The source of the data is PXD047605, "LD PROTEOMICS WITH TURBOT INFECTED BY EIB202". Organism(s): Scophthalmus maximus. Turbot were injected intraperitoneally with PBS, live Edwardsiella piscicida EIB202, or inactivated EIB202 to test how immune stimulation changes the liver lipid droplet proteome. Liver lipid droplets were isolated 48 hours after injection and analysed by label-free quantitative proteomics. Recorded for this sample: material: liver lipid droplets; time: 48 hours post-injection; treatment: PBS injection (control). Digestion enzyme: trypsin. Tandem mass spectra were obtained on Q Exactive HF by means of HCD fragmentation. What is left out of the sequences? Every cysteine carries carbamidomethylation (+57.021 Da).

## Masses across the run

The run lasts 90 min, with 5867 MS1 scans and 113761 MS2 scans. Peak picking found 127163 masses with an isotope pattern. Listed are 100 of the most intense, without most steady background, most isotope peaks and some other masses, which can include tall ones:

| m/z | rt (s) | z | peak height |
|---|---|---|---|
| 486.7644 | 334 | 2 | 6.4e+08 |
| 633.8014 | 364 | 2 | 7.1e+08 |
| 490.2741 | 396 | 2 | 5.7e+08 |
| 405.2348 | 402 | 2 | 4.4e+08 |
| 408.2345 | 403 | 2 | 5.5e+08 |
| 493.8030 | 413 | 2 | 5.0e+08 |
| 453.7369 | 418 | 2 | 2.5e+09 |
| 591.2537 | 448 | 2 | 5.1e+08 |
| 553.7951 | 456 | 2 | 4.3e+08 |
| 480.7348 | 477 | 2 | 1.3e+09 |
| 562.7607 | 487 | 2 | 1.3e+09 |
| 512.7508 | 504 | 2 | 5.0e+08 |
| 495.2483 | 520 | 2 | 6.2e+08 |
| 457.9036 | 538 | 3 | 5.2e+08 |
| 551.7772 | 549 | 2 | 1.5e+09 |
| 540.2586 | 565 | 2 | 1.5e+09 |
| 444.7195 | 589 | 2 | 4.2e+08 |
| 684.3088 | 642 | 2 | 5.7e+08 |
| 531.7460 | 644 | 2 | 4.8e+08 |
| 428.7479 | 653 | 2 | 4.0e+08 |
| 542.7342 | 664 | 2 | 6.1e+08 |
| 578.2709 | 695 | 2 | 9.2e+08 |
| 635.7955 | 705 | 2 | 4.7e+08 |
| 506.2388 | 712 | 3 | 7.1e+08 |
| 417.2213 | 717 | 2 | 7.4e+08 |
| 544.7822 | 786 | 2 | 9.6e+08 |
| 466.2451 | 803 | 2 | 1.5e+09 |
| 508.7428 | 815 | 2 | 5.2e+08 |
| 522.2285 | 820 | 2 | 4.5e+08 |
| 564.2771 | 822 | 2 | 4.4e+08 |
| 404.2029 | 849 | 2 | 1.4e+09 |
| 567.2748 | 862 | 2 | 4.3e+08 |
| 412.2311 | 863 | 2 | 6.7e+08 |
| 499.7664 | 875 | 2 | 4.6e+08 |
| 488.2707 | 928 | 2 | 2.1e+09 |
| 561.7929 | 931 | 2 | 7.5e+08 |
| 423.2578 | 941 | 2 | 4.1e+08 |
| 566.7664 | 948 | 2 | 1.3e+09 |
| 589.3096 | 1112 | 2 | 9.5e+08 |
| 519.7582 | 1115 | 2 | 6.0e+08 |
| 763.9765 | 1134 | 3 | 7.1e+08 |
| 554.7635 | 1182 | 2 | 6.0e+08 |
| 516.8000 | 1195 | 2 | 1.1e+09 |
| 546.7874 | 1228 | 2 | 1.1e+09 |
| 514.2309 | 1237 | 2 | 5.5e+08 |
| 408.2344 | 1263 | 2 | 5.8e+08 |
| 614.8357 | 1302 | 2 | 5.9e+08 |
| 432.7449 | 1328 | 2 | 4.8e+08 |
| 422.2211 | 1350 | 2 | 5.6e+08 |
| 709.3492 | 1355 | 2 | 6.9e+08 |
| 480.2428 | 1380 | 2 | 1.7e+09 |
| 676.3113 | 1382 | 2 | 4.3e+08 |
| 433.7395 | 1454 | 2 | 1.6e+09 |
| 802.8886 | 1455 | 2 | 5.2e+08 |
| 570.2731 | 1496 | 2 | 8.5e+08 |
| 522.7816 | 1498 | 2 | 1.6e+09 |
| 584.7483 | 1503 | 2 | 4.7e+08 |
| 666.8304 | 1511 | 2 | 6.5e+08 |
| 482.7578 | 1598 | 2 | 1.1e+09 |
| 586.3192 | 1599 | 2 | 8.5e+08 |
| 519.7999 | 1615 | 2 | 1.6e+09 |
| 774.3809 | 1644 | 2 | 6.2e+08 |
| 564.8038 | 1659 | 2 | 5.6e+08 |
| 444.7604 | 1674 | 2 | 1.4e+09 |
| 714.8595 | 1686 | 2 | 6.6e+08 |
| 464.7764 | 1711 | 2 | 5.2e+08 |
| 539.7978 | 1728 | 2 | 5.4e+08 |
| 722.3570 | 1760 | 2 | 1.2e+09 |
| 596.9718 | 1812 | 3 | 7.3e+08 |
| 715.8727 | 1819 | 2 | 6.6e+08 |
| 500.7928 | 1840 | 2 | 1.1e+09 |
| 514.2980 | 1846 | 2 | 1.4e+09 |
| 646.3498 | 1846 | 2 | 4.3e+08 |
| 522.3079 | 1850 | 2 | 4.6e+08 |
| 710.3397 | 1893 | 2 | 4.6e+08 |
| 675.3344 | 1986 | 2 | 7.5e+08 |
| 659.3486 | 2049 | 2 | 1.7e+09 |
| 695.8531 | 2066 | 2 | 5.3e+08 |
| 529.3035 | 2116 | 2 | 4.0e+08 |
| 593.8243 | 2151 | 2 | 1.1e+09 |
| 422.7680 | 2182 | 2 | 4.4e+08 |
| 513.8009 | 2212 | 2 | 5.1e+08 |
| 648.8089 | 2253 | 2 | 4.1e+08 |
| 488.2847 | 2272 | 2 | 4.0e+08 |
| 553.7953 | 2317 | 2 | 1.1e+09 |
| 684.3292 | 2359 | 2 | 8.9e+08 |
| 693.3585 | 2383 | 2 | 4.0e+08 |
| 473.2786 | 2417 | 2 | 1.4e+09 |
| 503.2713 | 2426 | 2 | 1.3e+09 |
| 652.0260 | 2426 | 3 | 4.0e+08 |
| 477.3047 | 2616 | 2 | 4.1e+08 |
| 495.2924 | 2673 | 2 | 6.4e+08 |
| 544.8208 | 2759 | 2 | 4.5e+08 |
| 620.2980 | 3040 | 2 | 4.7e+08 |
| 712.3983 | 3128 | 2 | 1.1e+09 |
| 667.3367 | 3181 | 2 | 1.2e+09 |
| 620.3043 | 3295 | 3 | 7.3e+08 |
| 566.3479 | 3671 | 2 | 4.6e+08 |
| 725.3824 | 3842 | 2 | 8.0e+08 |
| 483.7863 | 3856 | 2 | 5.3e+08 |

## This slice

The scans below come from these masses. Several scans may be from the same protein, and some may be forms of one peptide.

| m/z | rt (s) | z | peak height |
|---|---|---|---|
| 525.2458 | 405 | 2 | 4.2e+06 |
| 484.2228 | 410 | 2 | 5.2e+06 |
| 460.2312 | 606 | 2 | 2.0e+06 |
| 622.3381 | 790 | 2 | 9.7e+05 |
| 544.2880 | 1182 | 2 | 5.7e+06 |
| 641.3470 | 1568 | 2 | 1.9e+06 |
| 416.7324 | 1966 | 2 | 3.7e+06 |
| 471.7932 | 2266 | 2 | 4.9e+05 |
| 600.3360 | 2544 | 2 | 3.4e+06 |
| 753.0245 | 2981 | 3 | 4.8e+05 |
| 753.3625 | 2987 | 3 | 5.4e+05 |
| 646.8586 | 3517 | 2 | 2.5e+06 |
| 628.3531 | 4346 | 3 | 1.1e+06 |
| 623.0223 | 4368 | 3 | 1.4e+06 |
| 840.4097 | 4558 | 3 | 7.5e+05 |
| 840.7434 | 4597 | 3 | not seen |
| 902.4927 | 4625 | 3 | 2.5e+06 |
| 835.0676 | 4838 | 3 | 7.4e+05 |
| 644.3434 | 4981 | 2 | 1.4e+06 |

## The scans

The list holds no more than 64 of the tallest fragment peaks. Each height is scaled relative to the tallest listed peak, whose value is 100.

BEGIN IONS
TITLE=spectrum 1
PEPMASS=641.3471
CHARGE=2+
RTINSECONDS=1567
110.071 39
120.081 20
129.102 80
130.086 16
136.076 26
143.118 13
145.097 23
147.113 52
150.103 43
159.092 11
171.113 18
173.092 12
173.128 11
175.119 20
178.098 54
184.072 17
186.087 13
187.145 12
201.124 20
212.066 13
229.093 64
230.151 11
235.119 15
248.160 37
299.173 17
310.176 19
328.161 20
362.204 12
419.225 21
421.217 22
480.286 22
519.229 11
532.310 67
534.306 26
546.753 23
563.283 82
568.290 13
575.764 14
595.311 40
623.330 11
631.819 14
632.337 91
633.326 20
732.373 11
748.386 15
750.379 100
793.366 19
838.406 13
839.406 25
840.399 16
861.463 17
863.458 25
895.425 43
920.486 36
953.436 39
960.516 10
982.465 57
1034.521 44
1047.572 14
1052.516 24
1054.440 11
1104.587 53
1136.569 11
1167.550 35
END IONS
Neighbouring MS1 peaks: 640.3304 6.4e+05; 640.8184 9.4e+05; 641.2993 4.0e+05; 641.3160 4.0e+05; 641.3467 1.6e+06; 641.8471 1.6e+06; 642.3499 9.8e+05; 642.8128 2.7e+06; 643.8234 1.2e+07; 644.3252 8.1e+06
Ion assignments: no assignments
Candidates, best first: none found

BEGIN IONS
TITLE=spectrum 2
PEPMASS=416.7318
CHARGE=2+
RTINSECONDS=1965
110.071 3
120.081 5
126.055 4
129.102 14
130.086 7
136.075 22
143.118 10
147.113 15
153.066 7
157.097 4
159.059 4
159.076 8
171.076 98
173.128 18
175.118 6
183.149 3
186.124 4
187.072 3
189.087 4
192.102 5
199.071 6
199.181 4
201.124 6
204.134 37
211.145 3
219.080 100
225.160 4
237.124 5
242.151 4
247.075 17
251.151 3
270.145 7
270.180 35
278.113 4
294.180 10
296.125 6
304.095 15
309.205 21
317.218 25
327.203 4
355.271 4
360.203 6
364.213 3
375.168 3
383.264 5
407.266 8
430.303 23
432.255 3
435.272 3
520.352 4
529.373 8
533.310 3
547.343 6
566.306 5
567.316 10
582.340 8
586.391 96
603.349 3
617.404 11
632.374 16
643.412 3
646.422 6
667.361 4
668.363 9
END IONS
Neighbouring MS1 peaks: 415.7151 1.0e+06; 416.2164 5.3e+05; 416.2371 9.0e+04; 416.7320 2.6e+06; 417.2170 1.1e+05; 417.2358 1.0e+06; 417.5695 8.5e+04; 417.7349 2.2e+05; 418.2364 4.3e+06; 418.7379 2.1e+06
Ion assignments: {"y1 +K": 147.113, "y2 +G": 204.134, "y3 +I": 317.218, "y4 +L": 430.303, "y5 +V": 529.373, "y6 +G": 586.391, "b2 +DM": 247.075, "b3 +G": 304.095, "y1-H2O": 129.102, "y1-NH3": 130.086, "y2-H2O": 186.124, "a2": 219.080, "internal-GV": 157.097, "internal-GVL": 270.180, "internal-GVLI": 383.264}
Candidates, best first:
- DMGVLIGK (confidence 0.99)

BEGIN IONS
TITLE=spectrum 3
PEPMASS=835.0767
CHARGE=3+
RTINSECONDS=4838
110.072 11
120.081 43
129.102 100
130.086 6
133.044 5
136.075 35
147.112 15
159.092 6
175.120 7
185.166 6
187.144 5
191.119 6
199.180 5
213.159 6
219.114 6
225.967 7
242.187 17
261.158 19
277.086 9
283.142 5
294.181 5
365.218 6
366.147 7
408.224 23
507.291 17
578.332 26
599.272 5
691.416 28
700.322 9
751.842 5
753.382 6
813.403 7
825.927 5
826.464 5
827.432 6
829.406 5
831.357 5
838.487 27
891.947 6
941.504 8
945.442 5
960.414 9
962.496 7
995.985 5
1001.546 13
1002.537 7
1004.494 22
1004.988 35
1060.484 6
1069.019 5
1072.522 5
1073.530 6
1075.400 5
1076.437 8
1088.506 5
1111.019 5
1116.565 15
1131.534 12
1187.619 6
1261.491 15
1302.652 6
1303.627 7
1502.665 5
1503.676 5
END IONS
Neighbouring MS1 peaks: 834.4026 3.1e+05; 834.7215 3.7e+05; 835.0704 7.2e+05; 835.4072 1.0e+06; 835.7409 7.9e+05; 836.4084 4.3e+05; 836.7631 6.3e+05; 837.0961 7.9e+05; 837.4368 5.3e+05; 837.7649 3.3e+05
Ion assignments: {"y1 +K": 147.112, "y2 +N": 261.158, "y3 +F": 408.224, "y4 +V": 507.291, "y5 +A": 578.332, "y6 +L": 691.416, "y7 +F": 838.487, "y8 +Y": 1001.546, "y9 +D": 1116.565, "y10 +A": 1187.619, "y11 +D": 1302.652, "y19(2+)": 1131.534, "b2 +IK": 242.187, "b8": 941.504, "b9 +M": 1072.522, "b13": 1502.665, "b13(2+)": 751.842, "y1-H2O": 129.102, "y1-NH3": 130.086, "y16-NH3(2+)": 960.414, "parent-NH3(3+)": 829.406, "internal-PPMCI": 599.272, "internal-PPMCIT": 700.322, "immonium F": 120.081, "immonium C(cam)": 133.044, "immonium Y": 136.075, "b9 13C": 1073.530, "b13 13C": 1503.676}
Candidates, best first:
- IKPPMCITMEDADYFLAVFNK (confidence 0.99)

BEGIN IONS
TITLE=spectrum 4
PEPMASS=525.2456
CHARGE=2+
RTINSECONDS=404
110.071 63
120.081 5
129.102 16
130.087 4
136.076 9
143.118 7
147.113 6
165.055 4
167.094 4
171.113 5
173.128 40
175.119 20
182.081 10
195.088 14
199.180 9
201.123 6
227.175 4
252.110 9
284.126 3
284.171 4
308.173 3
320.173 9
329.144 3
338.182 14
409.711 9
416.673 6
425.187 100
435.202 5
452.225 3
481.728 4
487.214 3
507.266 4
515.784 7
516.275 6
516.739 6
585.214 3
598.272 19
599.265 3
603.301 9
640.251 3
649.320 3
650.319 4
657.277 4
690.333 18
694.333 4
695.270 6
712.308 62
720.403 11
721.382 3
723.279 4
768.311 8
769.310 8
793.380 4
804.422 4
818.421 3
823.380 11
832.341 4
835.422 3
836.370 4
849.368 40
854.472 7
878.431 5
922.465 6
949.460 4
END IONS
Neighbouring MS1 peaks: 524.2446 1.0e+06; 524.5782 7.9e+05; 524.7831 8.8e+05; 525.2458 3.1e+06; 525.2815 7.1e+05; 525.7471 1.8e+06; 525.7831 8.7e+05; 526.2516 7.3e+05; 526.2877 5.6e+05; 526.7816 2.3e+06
Ion assignments: {"y1 +R": 175.119, "y3 +ME": 435.202, "y5 +NY": 712.308, "y6 +H": 849.368, "y6(2+)": 425.187, "y7(2+) +I": 481.728, "b2 +SI": 201.123, "b3 +H": 338.182, "b4 +N": 452.225, "y6-NH3": 832.341, "y6-NH3(2+)": 416.673, "b3-H2O": 320.173, "a2": 173.128, "internal-HN": 252.110, "immonium H": 110.071, "immonium Y": 136.076}
Candidates, best first:
- SIHNYMER (confidence 0.99)

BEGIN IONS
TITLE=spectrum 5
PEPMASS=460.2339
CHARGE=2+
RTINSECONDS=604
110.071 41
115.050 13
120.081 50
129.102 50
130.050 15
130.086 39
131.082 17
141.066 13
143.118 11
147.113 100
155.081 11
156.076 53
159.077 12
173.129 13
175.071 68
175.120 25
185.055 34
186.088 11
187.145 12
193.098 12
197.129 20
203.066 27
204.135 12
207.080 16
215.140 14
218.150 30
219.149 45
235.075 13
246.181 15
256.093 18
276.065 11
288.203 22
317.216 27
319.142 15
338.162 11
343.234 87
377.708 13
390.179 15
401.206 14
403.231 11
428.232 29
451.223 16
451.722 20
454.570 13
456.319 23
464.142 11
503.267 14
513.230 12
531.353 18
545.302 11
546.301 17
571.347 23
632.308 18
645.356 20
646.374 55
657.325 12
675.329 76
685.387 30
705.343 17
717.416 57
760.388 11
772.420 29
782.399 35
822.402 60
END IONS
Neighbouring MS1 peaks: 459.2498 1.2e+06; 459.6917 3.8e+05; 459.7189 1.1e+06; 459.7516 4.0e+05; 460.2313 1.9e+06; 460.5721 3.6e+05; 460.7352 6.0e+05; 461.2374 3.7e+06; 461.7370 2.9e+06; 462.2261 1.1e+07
Ion assignments: {"y1 +K": 147.113, "y2 +V": 246.181, "y3 +P": 343.234, "y4 +L": 456.319, "y5 +D": 571.347, "y6 +N": 685.387, "y7 +S": 772.420, "b2 +M[Oxidation]S": 235.075, "b4 +ND": 464.142, "y1-H2O": 129.102, "y1-NH3": 130.086, "y7-H2O(2+)": 377.708, "b5-CH4SO": 513.230, "a2": 207.080, "parent-CH4SO(2+)": 428.232, "parent-H2O(2+)": 451.223, "parent-NH3(2+)": 451.722}
Candidates, best first:
- M[Oxidation]SNDLPVK (confidence 0.99)
Likely interfering peptide: DSADTIVAK, 2+, precursor 460.24. Ions: b2 203.066, y2 218.150, y3 317.216, y5 531.353, y6 646.374, y7 717.416

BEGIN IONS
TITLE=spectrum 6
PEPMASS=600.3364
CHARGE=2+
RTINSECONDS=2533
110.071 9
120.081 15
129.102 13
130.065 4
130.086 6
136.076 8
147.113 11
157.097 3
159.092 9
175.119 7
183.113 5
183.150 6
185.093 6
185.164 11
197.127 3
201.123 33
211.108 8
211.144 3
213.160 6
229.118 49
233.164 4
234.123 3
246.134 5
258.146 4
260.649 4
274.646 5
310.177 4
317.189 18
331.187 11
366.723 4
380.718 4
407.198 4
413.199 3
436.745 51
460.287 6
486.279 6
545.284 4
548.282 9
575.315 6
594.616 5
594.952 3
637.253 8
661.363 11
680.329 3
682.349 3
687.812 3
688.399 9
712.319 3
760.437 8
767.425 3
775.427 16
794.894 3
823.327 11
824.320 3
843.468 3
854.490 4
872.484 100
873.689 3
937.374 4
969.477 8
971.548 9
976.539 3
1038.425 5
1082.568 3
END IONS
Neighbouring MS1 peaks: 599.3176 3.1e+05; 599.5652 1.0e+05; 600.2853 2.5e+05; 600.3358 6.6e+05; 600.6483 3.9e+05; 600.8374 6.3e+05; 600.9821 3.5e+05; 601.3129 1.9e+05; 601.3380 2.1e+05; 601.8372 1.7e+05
Ion assignments: {"y1 +R": 175.119, "y4 +TAL": 460.287, "y5 +D": 575.315, "y6 +L": 688.399, "y7 +S": 775.427, "y8 +P": 872.484, "y8(2+)": 436.745, "y9 +V": 971.548, "y9(2+)": 486.279, "b2 +EV": 229.118, "b2-H2O": 211.108, "b3-H2O": 310.177, "a2": 201.123, "internal-PS-CO": 157.097, "internal-PS": 185.093, "internal-VP": 197.127}
Candidates, best first:
- EVVPSLDTALR (confidence 0.99)

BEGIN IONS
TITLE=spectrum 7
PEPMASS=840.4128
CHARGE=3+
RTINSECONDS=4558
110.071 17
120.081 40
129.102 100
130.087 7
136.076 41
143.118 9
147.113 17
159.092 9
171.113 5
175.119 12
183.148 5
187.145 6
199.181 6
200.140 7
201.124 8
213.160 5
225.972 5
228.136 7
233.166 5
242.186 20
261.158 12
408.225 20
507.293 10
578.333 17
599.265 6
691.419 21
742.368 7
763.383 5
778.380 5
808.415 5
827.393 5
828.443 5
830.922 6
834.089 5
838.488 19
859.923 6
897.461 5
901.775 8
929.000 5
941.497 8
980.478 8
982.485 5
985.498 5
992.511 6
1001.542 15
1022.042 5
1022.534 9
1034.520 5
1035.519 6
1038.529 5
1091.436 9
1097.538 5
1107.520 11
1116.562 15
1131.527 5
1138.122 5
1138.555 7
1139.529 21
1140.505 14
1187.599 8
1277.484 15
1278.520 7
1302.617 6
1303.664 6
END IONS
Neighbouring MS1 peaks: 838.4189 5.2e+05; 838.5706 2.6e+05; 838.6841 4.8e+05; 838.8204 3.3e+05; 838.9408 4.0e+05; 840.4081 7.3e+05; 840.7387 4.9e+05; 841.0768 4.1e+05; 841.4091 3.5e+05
Relative to scan 3, this peptide measures about 16.01 Da heavier. Shared peaks include scan 3's y3, y4, y5, y6, y7, y8, y9 and y10. Shifted by that mass, divided by the ion's charge: that scan's y19(2+) to 1139.529.
Ion assignments: {"y1 +K": 147.113, "y2 +N": 261.158, "y3 +F": 408.225, "y4 +V": 507.293, "y5 +A": 578.333, "y6 +L": 691.419, "y7 +F": 838.488, "y8 +Y": 1001.542, "y9 +D": 1116.562, "y10 +A": 1187.599, "y11 +D": 1302.617, "y19(2+)": 1139.529, "b2 +IK": 242.186, "b8": 941.497, "y1-H2O": 129.102, "y1-NH3": 130.087, "y19-CH4SO(2+)": 1107.520, "internal-AV-CO": 143.118, "internal-AV": 171.113, "internal-PPMCI": 599.265, "immonium F": 120.081, "immonium Y": 136.076}
Candidates, best first:
- IKPPMCITM[Oxidation]EDADYFLAVFNK (confidence 0.85)

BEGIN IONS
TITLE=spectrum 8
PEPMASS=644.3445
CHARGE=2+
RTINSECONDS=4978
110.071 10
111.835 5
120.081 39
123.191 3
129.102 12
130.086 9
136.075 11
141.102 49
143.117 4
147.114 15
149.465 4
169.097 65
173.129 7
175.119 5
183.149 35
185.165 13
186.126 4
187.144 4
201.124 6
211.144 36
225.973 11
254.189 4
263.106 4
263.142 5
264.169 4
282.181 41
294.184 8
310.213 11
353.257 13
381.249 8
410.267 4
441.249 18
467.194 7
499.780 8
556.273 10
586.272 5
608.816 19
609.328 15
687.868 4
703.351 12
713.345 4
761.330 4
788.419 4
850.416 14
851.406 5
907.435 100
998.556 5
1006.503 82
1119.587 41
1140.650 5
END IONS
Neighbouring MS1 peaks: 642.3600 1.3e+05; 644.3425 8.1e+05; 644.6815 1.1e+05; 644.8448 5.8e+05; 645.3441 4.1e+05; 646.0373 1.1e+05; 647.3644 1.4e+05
Ion assignments: {"y1 +K": 147.114, "y2 +F": 294.184, "y3 +F": 441.249, "y4 +D": 556.273, "y5 +F": 703.351, "y6 +F": 850.416, "y7 +G": 907.435, "y8 +V": 1006.503, "y9 +L": 1119.587, "b2 +AP": 169.097, "b3 +L": 282.181, "b4 +V": 381.249, "y1-H2O": 129.102, "y1-NH3": 130.086, "b3-H2O": 264.169, "a2": 141.102, "a3": 254.189, "a4": 353.257, "internal-PL-CO": 183.149, "internal-PL": 211.144, "internal-PLV": 310.213, "internal-GFFD": 467.194, "immonium F": 120.081}
Candidates, best first:
- APLVGFFDFFK (confidence 0.99)

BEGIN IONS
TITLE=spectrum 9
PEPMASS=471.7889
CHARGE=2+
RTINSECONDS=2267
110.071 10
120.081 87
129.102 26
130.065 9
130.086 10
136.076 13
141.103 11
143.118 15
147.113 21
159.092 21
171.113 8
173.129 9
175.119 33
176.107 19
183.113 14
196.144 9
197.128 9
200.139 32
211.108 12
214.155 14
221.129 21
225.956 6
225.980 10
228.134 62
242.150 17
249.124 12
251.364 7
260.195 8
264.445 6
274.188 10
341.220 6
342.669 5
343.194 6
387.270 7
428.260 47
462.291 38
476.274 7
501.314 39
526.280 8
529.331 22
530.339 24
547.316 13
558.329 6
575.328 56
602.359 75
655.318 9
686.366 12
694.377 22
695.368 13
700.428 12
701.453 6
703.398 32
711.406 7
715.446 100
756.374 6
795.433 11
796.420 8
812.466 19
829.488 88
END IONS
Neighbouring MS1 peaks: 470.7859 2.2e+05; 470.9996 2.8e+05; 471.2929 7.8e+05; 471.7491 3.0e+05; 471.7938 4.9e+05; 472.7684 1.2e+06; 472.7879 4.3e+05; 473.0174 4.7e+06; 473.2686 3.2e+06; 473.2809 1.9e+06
Ion assignments: {"y1 +R": 175.119, "y2 +V": 274.188, "y3 +I": 387.270, "y4 +N": 501.314, "y5 +T": 602.359, "y6 +L": 715.446, "y7 +N": 829.488, "b2 +IN": 228.134, "b3 +L": 341.220, "y7-NH3": 812.466, "b2-NH3": 211.108, "a2": 200.139}
Candidates, best first:
- INLTNIVR (confidence 0.99)

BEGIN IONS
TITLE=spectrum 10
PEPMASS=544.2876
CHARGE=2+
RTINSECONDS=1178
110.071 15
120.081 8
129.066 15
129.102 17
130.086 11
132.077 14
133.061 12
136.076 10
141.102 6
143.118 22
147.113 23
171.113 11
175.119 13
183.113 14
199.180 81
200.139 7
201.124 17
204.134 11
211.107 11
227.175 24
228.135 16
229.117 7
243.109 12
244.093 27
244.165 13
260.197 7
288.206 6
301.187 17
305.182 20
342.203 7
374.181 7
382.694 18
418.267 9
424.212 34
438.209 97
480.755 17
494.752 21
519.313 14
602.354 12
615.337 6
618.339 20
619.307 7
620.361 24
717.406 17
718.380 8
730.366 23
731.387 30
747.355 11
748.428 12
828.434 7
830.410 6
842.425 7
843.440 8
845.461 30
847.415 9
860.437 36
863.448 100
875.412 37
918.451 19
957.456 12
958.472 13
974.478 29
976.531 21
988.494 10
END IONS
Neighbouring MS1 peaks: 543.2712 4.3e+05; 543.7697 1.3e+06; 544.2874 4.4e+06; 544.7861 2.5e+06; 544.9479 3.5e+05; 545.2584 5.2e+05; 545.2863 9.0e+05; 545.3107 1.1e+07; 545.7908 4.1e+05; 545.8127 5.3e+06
Ion assignments: {"y1 +K": 147.113, "y2 +L": 260.197, "y5 +NDL": 602.354, "y6 +E": 731.387, "y7 +E": 860.437, "y8 +N": 974.478, "b2 +LN": 228.135, "y1-H2O": 129.102, "y1-NH3": 130.086, "y7-H2O": 842.425, "y8-NH3": 957.456, "b2-NH3": 211.107, "a2": 200.139}
Candidates, best first:
- LNEENDLLK (confidence 0.98)

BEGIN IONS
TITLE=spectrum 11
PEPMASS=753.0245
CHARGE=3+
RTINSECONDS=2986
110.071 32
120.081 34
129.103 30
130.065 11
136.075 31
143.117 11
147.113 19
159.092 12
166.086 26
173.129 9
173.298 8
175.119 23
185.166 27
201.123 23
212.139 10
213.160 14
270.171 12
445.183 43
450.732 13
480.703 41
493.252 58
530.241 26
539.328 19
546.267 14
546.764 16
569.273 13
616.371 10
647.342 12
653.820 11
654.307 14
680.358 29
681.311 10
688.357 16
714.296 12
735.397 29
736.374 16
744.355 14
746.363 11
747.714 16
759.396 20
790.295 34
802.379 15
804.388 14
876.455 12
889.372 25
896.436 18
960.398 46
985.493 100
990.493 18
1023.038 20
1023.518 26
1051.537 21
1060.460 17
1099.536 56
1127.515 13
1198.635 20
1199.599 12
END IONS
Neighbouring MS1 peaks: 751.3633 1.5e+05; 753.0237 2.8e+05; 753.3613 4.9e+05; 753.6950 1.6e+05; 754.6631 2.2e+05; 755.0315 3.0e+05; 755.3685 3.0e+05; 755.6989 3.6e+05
Ion assignments: {"y1 +R": 175.119, "y6": 688.357, "y7 +A": 759.396, "y9 +PE": 985.493, "y9(2+)": 493.252, "y10 +N": 1099.536, "b7": 790.295, "b8 +V": 889.372, "b9 +A": 960.398}
Candidates, best first:
- VM[Oxidation]DPDSEVAVVNPEAADLVDR (confidence 0.90)

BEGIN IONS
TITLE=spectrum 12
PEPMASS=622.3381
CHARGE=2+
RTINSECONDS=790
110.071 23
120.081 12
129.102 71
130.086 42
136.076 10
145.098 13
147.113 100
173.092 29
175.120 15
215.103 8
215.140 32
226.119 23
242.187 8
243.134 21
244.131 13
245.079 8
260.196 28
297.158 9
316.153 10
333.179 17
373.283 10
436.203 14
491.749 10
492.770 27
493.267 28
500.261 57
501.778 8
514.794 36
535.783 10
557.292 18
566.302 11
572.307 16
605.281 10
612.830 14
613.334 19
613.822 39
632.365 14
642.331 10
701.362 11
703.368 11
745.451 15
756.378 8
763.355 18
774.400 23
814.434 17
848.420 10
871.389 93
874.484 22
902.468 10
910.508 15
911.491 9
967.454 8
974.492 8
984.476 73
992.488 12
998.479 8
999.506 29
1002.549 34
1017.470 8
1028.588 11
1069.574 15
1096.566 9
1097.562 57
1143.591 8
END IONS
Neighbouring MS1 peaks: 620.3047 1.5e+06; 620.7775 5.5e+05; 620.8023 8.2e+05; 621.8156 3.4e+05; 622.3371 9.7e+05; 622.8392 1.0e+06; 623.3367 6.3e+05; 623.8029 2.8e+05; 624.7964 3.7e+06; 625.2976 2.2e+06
Relative to scan 10, the neutral mass is about 156.10 Da heavier. The peaks in common include that scan's y1, y2 and y8.
Ion assignments: {"y1 +K": 147.113, "y2 +L": 260.196, "y3 +L": 373.283, "y8": 974.492, "b5": 642.331, "b6 +N": 756.378, "b7 +D": 871.389, "b7(2+)": 436.203, "b8 +L": 984.476, "b9 +L": 1097.562, "y1-H2O": 129.102, "y1-NH3": 130.086, "y2-H2O": 242.187, "b8-NH3": 967.454, "a9": 1069.574, "parent-H2O(2+)": 613.334, "parent-NH3(2+)": 613.822}
Candidates, best first:
- RLNEENDLLK (confidence 0.90)

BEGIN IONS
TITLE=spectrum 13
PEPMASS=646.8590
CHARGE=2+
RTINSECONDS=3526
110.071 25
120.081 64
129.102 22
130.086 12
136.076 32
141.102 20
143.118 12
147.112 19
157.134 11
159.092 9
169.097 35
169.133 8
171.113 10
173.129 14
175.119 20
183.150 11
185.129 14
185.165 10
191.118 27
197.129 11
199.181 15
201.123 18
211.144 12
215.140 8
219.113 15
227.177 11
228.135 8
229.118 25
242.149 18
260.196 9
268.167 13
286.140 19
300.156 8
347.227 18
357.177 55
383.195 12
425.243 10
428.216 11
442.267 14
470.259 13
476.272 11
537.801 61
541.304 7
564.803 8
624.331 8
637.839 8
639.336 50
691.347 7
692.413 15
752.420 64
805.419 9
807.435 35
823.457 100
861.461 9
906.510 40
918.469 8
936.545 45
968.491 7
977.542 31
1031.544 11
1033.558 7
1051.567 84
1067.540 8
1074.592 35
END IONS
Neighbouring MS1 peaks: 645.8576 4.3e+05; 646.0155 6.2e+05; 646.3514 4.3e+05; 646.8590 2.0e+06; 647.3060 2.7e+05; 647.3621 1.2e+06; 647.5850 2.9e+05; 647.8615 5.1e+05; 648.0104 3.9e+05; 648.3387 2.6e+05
Ion assignments: {"y1 +R": 175.119, "y5": 692.413, "y6 +D": 807.435, "y7 +V": 906.510, "y8 +A": 977.542, "y9 +P": 1074.592, "y9(2+)": 537.801, "b2 +AF": 219.113, "a2": 191.118, "internal-PAV": 268.167, "internal-AVD": 286.140, "internal-DLQ": 357.177, "internal-PAVD": 383.195, "internal-PAVDLQ": 624.331, "immonium F": 120.081, "immonium Y": 136.076}
Candidates, best first:
- AFPAVDLQYLR (confidence 0.85)

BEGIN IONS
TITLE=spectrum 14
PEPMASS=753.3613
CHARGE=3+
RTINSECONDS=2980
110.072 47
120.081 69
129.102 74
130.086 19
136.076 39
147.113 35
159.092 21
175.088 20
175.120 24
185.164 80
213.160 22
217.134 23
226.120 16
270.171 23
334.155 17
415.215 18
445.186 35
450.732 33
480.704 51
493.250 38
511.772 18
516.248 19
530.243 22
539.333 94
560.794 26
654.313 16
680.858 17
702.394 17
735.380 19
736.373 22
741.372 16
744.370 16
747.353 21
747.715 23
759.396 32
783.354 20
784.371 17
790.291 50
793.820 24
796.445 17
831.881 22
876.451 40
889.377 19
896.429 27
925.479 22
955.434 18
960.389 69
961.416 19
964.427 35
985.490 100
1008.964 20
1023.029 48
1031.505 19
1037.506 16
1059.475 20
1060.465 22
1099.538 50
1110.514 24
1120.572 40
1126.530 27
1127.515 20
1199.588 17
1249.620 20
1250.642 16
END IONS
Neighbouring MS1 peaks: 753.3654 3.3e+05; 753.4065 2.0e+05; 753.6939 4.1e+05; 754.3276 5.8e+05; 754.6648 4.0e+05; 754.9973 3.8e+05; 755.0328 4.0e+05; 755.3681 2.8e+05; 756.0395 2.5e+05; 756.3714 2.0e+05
Ion assignments: {"y1 +R": 175.120, "y7": 759.396, "y9 +PE": 985.490, "y9(2+)": 493.250, "y10 +N": 1099.538, "b7": 790.291, "b8 +V": 889.377, "b9 +A": 960.389, "b10 +V": 1059.475, "parent-NH3(3+)": 747.353}
Candidates, best first:
- VM[Oxidation]DPDSEVAVVNPEAADLVDR at M+1 (confidence 0.85)
- VMDP[Oxidation]DSEVAVVNPEAADLVDR at M+1 (confidence 0.05)
The fragments leave the site open.

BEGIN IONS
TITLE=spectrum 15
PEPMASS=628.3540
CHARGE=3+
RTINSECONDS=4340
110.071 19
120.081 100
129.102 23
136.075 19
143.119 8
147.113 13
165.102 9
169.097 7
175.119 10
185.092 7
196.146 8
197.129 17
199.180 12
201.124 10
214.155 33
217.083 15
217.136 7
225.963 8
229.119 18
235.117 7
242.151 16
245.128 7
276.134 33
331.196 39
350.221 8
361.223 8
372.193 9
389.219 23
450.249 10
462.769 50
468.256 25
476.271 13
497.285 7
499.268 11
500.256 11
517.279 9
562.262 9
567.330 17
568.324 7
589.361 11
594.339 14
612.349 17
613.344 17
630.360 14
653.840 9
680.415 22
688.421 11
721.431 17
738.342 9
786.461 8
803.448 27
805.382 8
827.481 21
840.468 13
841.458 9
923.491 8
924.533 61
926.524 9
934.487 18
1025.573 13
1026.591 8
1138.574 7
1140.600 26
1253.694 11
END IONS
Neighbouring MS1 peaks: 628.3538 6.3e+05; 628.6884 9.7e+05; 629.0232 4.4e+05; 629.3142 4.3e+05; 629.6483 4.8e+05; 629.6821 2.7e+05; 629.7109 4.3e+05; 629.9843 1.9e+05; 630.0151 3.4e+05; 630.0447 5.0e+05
Ion assignments: {"y1 +K": 147.113, "y3 +P[Oxidation]A": 331.196, "y4 +H": 468.256, "y5 +V": 567.330, "y6 +L": 680.415, "y7 +F": 827.481, "y8 +P": 924.533, "y8(2+)": 462.769, "y9 +T": 1025.573, "y10 +D": 1140.600, "y11 +I": 1253.694, "b2 +QL": 242.151, "b3 +F": 389.219, "b4 +Q": 517.279, "b5 +I": 630.360, "y1-H2O": 129.102, "y2-NH3": 201.124, "y4-H2O": 450.249, "b3-NH3": 372.193, "b4-H2O": 499.268, "b4-NH3": 500.256, "b5-H2O": 612.349, "b5-NH3": 613.344, "b7-H2O": 840.468, "b7-NH3": 841.458, "a2": 214.155, "a3": 361.223, "internal-P[Oxidation]A": 185.092, "internal-DT": 217.083, "internal-PF-CO": 217.136, "internal-ID": 229.119, "internal-PF": 245.128, "internal-FQ": 276.134, "internal-LVH": 350.221, "internal-FLVH": 497.285, "internal-PFLVH": 594.339, "immonium H": 110.071, "immonium F": 120.081}
Candidates, best first:
- QLFQIIDTPFLVHP[Oxidation]AK (confidence 0.75)

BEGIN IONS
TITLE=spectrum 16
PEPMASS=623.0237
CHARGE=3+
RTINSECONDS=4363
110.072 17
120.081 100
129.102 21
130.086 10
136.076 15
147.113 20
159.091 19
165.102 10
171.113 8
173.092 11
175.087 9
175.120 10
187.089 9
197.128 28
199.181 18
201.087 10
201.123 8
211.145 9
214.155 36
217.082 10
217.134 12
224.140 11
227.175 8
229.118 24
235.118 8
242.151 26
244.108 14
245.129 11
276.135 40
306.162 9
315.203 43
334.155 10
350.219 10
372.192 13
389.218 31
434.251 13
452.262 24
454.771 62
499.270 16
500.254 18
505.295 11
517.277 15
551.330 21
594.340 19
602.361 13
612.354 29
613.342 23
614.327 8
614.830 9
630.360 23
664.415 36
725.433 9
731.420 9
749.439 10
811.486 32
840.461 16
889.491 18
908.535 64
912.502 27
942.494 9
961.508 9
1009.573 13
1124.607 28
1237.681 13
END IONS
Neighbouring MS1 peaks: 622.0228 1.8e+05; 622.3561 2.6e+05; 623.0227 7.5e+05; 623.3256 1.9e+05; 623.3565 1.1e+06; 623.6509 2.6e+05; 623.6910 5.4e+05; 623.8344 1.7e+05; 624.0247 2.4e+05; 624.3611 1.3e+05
Ion assignments: {"y1 +K": 147.113, "y3 +PA": 315.203, "y4 +H": 452.262, "y5 +V": 551.330, "y6 +L": 664.415, "y7 +F": 811.486, "y8 +P": 908.535, "y8(2+)": 454.771, "y9(2+) +T": 505.295, "y10 +D": 1124.607, "b2 +QL": 242.151, "b3 +F": 389.218, "b4 +Q": 517.277, "b5 +I": 630.360, "y1-H2O": 129.102, "y1-NH3": 130.086, "y2-NH3": 201.123, "y4-H2O": 434.251, "b2-H2O": 224.140, "b3-NH3": 372.192, "b4-H2O": 499.270, "b4-NH3": 500.254, "b5-H2O": 612.354, "b6-H2O": 725.433, "b7-H2O": 840.461, "b8-NH3": 942.494, "a2": 214.155, "internal-II-CO": 199.181, "internal-DT": 217.082, "internal-PF-CO": 217.134, "internal-II": 227.175, "internal-ID": 229.118, "internal-HP": 235.118, "internal-PF": 245.129, "internal-FQ": 276.135, "internal-LVH": 350.219, "internal-PFLVH": 594.340, "immonium H": 110.072, "immonium F": 120.081}
Candidates, best first:
- QLFQIIDTPFLVHPAK (confidence 0.99)

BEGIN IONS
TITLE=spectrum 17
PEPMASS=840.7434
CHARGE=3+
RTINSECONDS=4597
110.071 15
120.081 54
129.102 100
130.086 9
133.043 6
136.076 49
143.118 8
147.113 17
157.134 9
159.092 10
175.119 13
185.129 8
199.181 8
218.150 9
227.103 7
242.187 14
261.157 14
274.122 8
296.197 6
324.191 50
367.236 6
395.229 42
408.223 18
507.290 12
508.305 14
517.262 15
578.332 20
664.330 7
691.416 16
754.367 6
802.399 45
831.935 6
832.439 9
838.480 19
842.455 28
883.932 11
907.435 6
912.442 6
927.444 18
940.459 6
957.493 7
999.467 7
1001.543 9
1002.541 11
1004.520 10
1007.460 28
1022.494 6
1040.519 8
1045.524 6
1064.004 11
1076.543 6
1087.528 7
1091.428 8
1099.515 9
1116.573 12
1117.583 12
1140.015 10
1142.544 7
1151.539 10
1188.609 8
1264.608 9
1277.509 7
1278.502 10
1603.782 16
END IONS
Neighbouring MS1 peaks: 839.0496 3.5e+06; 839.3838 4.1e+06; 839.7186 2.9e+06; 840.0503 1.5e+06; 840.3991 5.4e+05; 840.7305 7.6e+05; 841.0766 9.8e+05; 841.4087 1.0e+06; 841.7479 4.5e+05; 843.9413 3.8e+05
Ion assignments: {"y1 +K": 147.113, "y2 +N": 261.157, "y3 +F": 408.223, "y4 +V": 507.290, "y5 +A": 578.332, "y6 +L": 691.416, "y7 +F": 838.480, "y8 +Y": 1001.543, "y9 +D": 1116.573, "b2 +IK": 242.187, "b8": 957.493, "y1-H2O": 129.102, "y1-NH3": 130.086, "b8-NH3": 940.459, "immonium F": 120.081, "immonium C(cam)": 133.043, "immonium Y": 136.076, "y8 13C": 1002.541, "y9 13C": 1117.583}
Candidates, best first:
- IKPPM[Oxidation]CITMEDADYFLAVFNK at M+1 (confidence 0.90)

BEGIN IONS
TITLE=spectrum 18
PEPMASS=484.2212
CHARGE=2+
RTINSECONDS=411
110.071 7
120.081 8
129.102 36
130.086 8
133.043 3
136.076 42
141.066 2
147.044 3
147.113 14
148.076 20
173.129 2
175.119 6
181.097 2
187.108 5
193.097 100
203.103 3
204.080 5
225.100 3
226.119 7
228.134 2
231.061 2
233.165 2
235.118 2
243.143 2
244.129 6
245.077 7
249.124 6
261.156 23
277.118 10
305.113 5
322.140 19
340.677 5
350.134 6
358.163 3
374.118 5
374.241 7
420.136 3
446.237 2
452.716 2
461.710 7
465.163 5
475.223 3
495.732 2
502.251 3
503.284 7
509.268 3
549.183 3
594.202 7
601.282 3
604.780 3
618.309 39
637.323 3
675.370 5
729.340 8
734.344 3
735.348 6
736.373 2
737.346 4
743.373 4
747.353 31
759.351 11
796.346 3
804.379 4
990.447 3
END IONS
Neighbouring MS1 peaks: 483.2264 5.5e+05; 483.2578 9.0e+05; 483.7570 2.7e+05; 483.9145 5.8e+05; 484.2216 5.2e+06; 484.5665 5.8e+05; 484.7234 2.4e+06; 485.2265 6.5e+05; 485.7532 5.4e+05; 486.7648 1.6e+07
Ion assignments: {"y1 +K": 147.113, "y3 +QV": 374.241, "y4 +E": 503.284, "y5 +D": 618.309, "y7 +DA": 804.379, "b3 +YDA": 350.134, "b4 +D": 465.163, "b5 +E": 594.202, "y1-H2O": 129.102, "y1-NH3": 130.086, "y4-H2O(2+)": 243.143, "y5-NH3": 601.282, "a3": 322.140, "parent-H2O(2+)": 475.223, "immonium Y": 136.076}
Candidates, best first:
- YDADEQVK (confidence 0.99)

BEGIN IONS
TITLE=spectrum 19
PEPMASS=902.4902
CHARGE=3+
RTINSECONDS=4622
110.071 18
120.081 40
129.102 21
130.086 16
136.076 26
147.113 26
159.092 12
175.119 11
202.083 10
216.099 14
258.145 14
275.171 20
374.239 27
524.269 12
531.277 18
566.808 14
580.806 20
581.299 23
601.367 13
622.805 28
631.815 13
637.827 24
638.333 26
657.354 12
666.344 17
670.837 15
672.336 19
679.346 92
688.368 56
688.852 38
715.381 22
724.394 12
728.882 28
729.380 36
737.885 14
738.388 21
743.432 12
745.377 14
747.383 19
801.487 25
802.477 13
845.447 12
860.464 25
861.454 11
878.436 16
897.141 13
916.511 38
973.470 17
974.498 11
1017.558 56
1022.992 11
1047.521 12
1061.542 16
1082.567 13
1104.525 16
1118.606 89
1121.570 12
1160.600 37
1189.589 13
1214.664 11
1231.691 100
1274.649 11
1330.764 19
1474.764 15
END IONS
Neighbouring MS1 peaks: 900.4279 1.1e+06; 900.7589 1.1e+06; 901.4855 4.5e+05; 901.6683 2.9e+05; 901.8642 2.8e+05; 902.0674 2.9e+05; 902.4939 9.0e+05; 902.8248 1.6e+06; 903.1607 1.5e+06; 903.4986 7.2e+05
Ion assignments: {"y1 +K": 147.113, "y2 +Q": 275.171, "y3 +V": 374.239, "y5 +NI": 601.367, "y7 +LS": 801.487, "y8 +D": 916.511, "y9 +T": 1017.558, "y10 +T": 1118.606, "y11 +L": 1231.691, "y12 +V": 1330.764, "b7": 747.383, "b8 +L": 860.464, "b10 +SN": 1061.542, "b10(2+)": 531.277, "b11 +V": 1160.600, "b11(2+)": 580.806, "b12 +N": 1274.649, "b12(2+)": 637.827, "b14 +TV": 1474.764, "b14(2+)": 737.885, "y1-H2O": 129.102, "y1-NH3": 130.086, "y2-NH3": 258.145, "y11-NH3": 1214.664, "b13-H2O(2+)": 679.346, "b14-H2O(2+)": 728.882, "internal-SN": 202.083, "internal-NT": 216.099, "immonium H": 110.071, "b12(2+) 13C": 638.333, "b14-H2O(2+) 13C": 729.380, "b14(2+) 13C": 738.388}
Candidates, best first:
- LPDVNHALSNVNTVLTTDLSNIVQK (confidence 0.99)

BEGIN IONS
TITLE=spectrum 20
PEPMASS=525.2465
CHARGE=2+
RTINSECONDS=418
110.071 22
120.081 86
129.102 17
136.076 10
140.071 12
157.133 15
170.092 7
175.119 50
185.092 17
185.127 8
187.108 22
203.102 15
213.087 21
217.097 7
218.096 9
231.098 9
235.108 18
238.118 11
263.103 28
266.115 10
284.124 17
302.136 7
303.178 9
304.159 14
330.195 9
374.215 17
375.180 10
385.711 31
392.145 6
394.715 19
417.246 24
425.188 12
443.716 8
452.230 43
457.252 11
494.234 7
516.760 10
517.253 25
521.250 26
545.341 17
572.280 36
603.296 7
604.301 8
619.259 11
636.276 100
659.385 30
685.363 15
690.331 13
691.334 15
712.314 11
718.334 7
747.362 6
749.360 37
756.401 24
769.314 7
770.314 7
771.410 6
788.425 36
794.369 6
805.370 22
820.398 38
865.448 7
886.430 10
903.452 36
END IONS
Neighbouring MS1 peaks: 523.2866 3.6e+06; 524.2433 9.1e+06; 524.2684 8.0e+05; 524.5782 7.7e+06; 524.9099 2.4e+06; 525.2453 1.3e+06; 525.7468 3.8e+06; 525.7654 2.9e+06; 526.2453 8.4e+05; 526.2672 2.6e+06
Same precursor as scan 4 and at about the same time. The peaks in common include that scan's b4, y1, y5 and y6(2+).
Ion assignments: {"y1 +R": 175.119, "y2 +E": 304.159, "y5 +NYM": 712.314, "y6(2+) +H": 425.188, "b4": 452.230, "immonium H": 110.071, "immonium Y": 136.076}
Candidates, best first:
- SIHNYMER (confidence 0.90)
Likely interfering peptide: ETALDM[Oxidation]AQR, 2+, precursor 525.74. Ions: b2 231.098, b3 302.136, y2 303.178, y3 374.215, y4 521.250, y5 636.276, y6 749.360, y7 820.398

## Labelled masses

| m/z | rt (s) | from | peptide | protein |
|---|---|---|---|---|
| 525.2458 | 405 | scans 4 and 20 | SIHNYMER | Alanine--glyoxylate aminotransferase 2, mitochondrial (A0A2U9CFX3) |
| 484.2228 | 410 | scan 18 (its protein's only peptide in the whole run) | YDADEQVK | Rab-like protein 2A (A0A6A4TBL6) (rests on one peptide) |
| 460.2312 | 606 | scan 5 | M[Oxidation]SNDLPVK | prom1b |
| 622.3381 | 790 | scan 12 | RLNEENDLLK | PDZ GRASP-type domain-containing protein (A0A6A4TW05) |
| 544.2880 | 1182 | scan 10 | LNEENDLLK | PDZ GRASP-type domain-containing protein (A0A6A4TW05) |
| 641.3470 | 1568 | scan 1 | not assigned | - |
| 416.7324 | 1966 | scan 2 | DMGVLIGK | Alanine--glyoxylate aminotransferase 2, mitochondrial (A0A2U9CFX3) |
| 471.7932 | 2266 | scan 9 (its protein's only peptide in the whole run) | INLTNIVR | AB hydrolase-1 domain-containing protein (A0A6A4SQP7) (rests on one peptide) |
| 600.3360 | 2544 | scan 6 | EVVPSLDTALR | prom1b |
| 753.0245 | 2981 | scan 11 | VM[Oxidation]DPDSEVAVVNPEAADLVDR | PDZ GRASP-type domain-containing protein (A0A6A4TW05) |
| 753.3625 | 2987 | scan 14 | VM[Oxidation]DPDSEVAVVNPEAADLVDR at M+1 (site uncertain) | PDZ GRASP-type domain-containing protein (A0A6A4TW05) |
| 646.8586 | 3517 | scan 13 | AFPAVDLQYLR | poglut3 |
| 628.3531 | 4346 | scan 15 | QLFQIIDTPFLVHP[Oxidation]AK (uncertain) | prom1b, if the peptide is right |
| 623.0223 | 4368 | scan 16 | QLFQIIDTPFLVHPAK | prom1b |
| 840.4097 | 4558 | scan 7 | IKPPMCITM[Oxidation]EDADYFLAVFNK | Alanine--glyoxylate aminotransferase 2, mitochondrial (A0A2U9CFX3) |
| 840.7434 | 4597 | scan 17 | IKPPM[Oxidation]CITMEDADYFLAVFNK at M+1 | Alanine--glyoxylate aminotransferase 2, mitochondrial (A0A2U9CFX3) |
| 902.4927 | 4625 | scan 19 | LPDVNHALSNVNTVLTTDLSNIVQK | prom1b |
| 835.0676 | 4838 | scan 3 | IKPPMCITMEDADYFLAVFNK | Alanine--glyoxylate aminotransferase 2, mitochondrial (A0A2U9CFX3) |
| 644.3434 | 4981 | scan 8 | APLVGFFDFFK | poglut3 |

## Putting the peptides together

- Scans 2, 3, 4, 7, 17 and 20: 3 peptides of Alanine--glyoxylate aminotransferase 2, mitochondrial (SMAX5B_013905, A0A2U9CFX3). These scans cover residues 467-474 and 484-512 of its 513 residues.
- Scans 5, 6, 16 and 19: 4 peptides of Prominin 1 b (prom1b, A0A8D2ZNC6). These scans cover residues 268-278, 355-379, 543-558 and 732-739 of its 903 residues. Scan 15 may belong here too.
- Scans 8 and 13: 2 peptides of Glycosyl transferase CAP10 domain-containing protein (poglut3, A0A8D3B227). These scans cover residues 226-236 and 408-418 of its 564 residues.
- Scans 10, 11, 12 and 14: 3 peptides of PDZ GRASP-type domain-containing protein (F2P81_000957, A0A6A4TW05). These scans cover residues 47-56 and 266-286 of its 476 residues.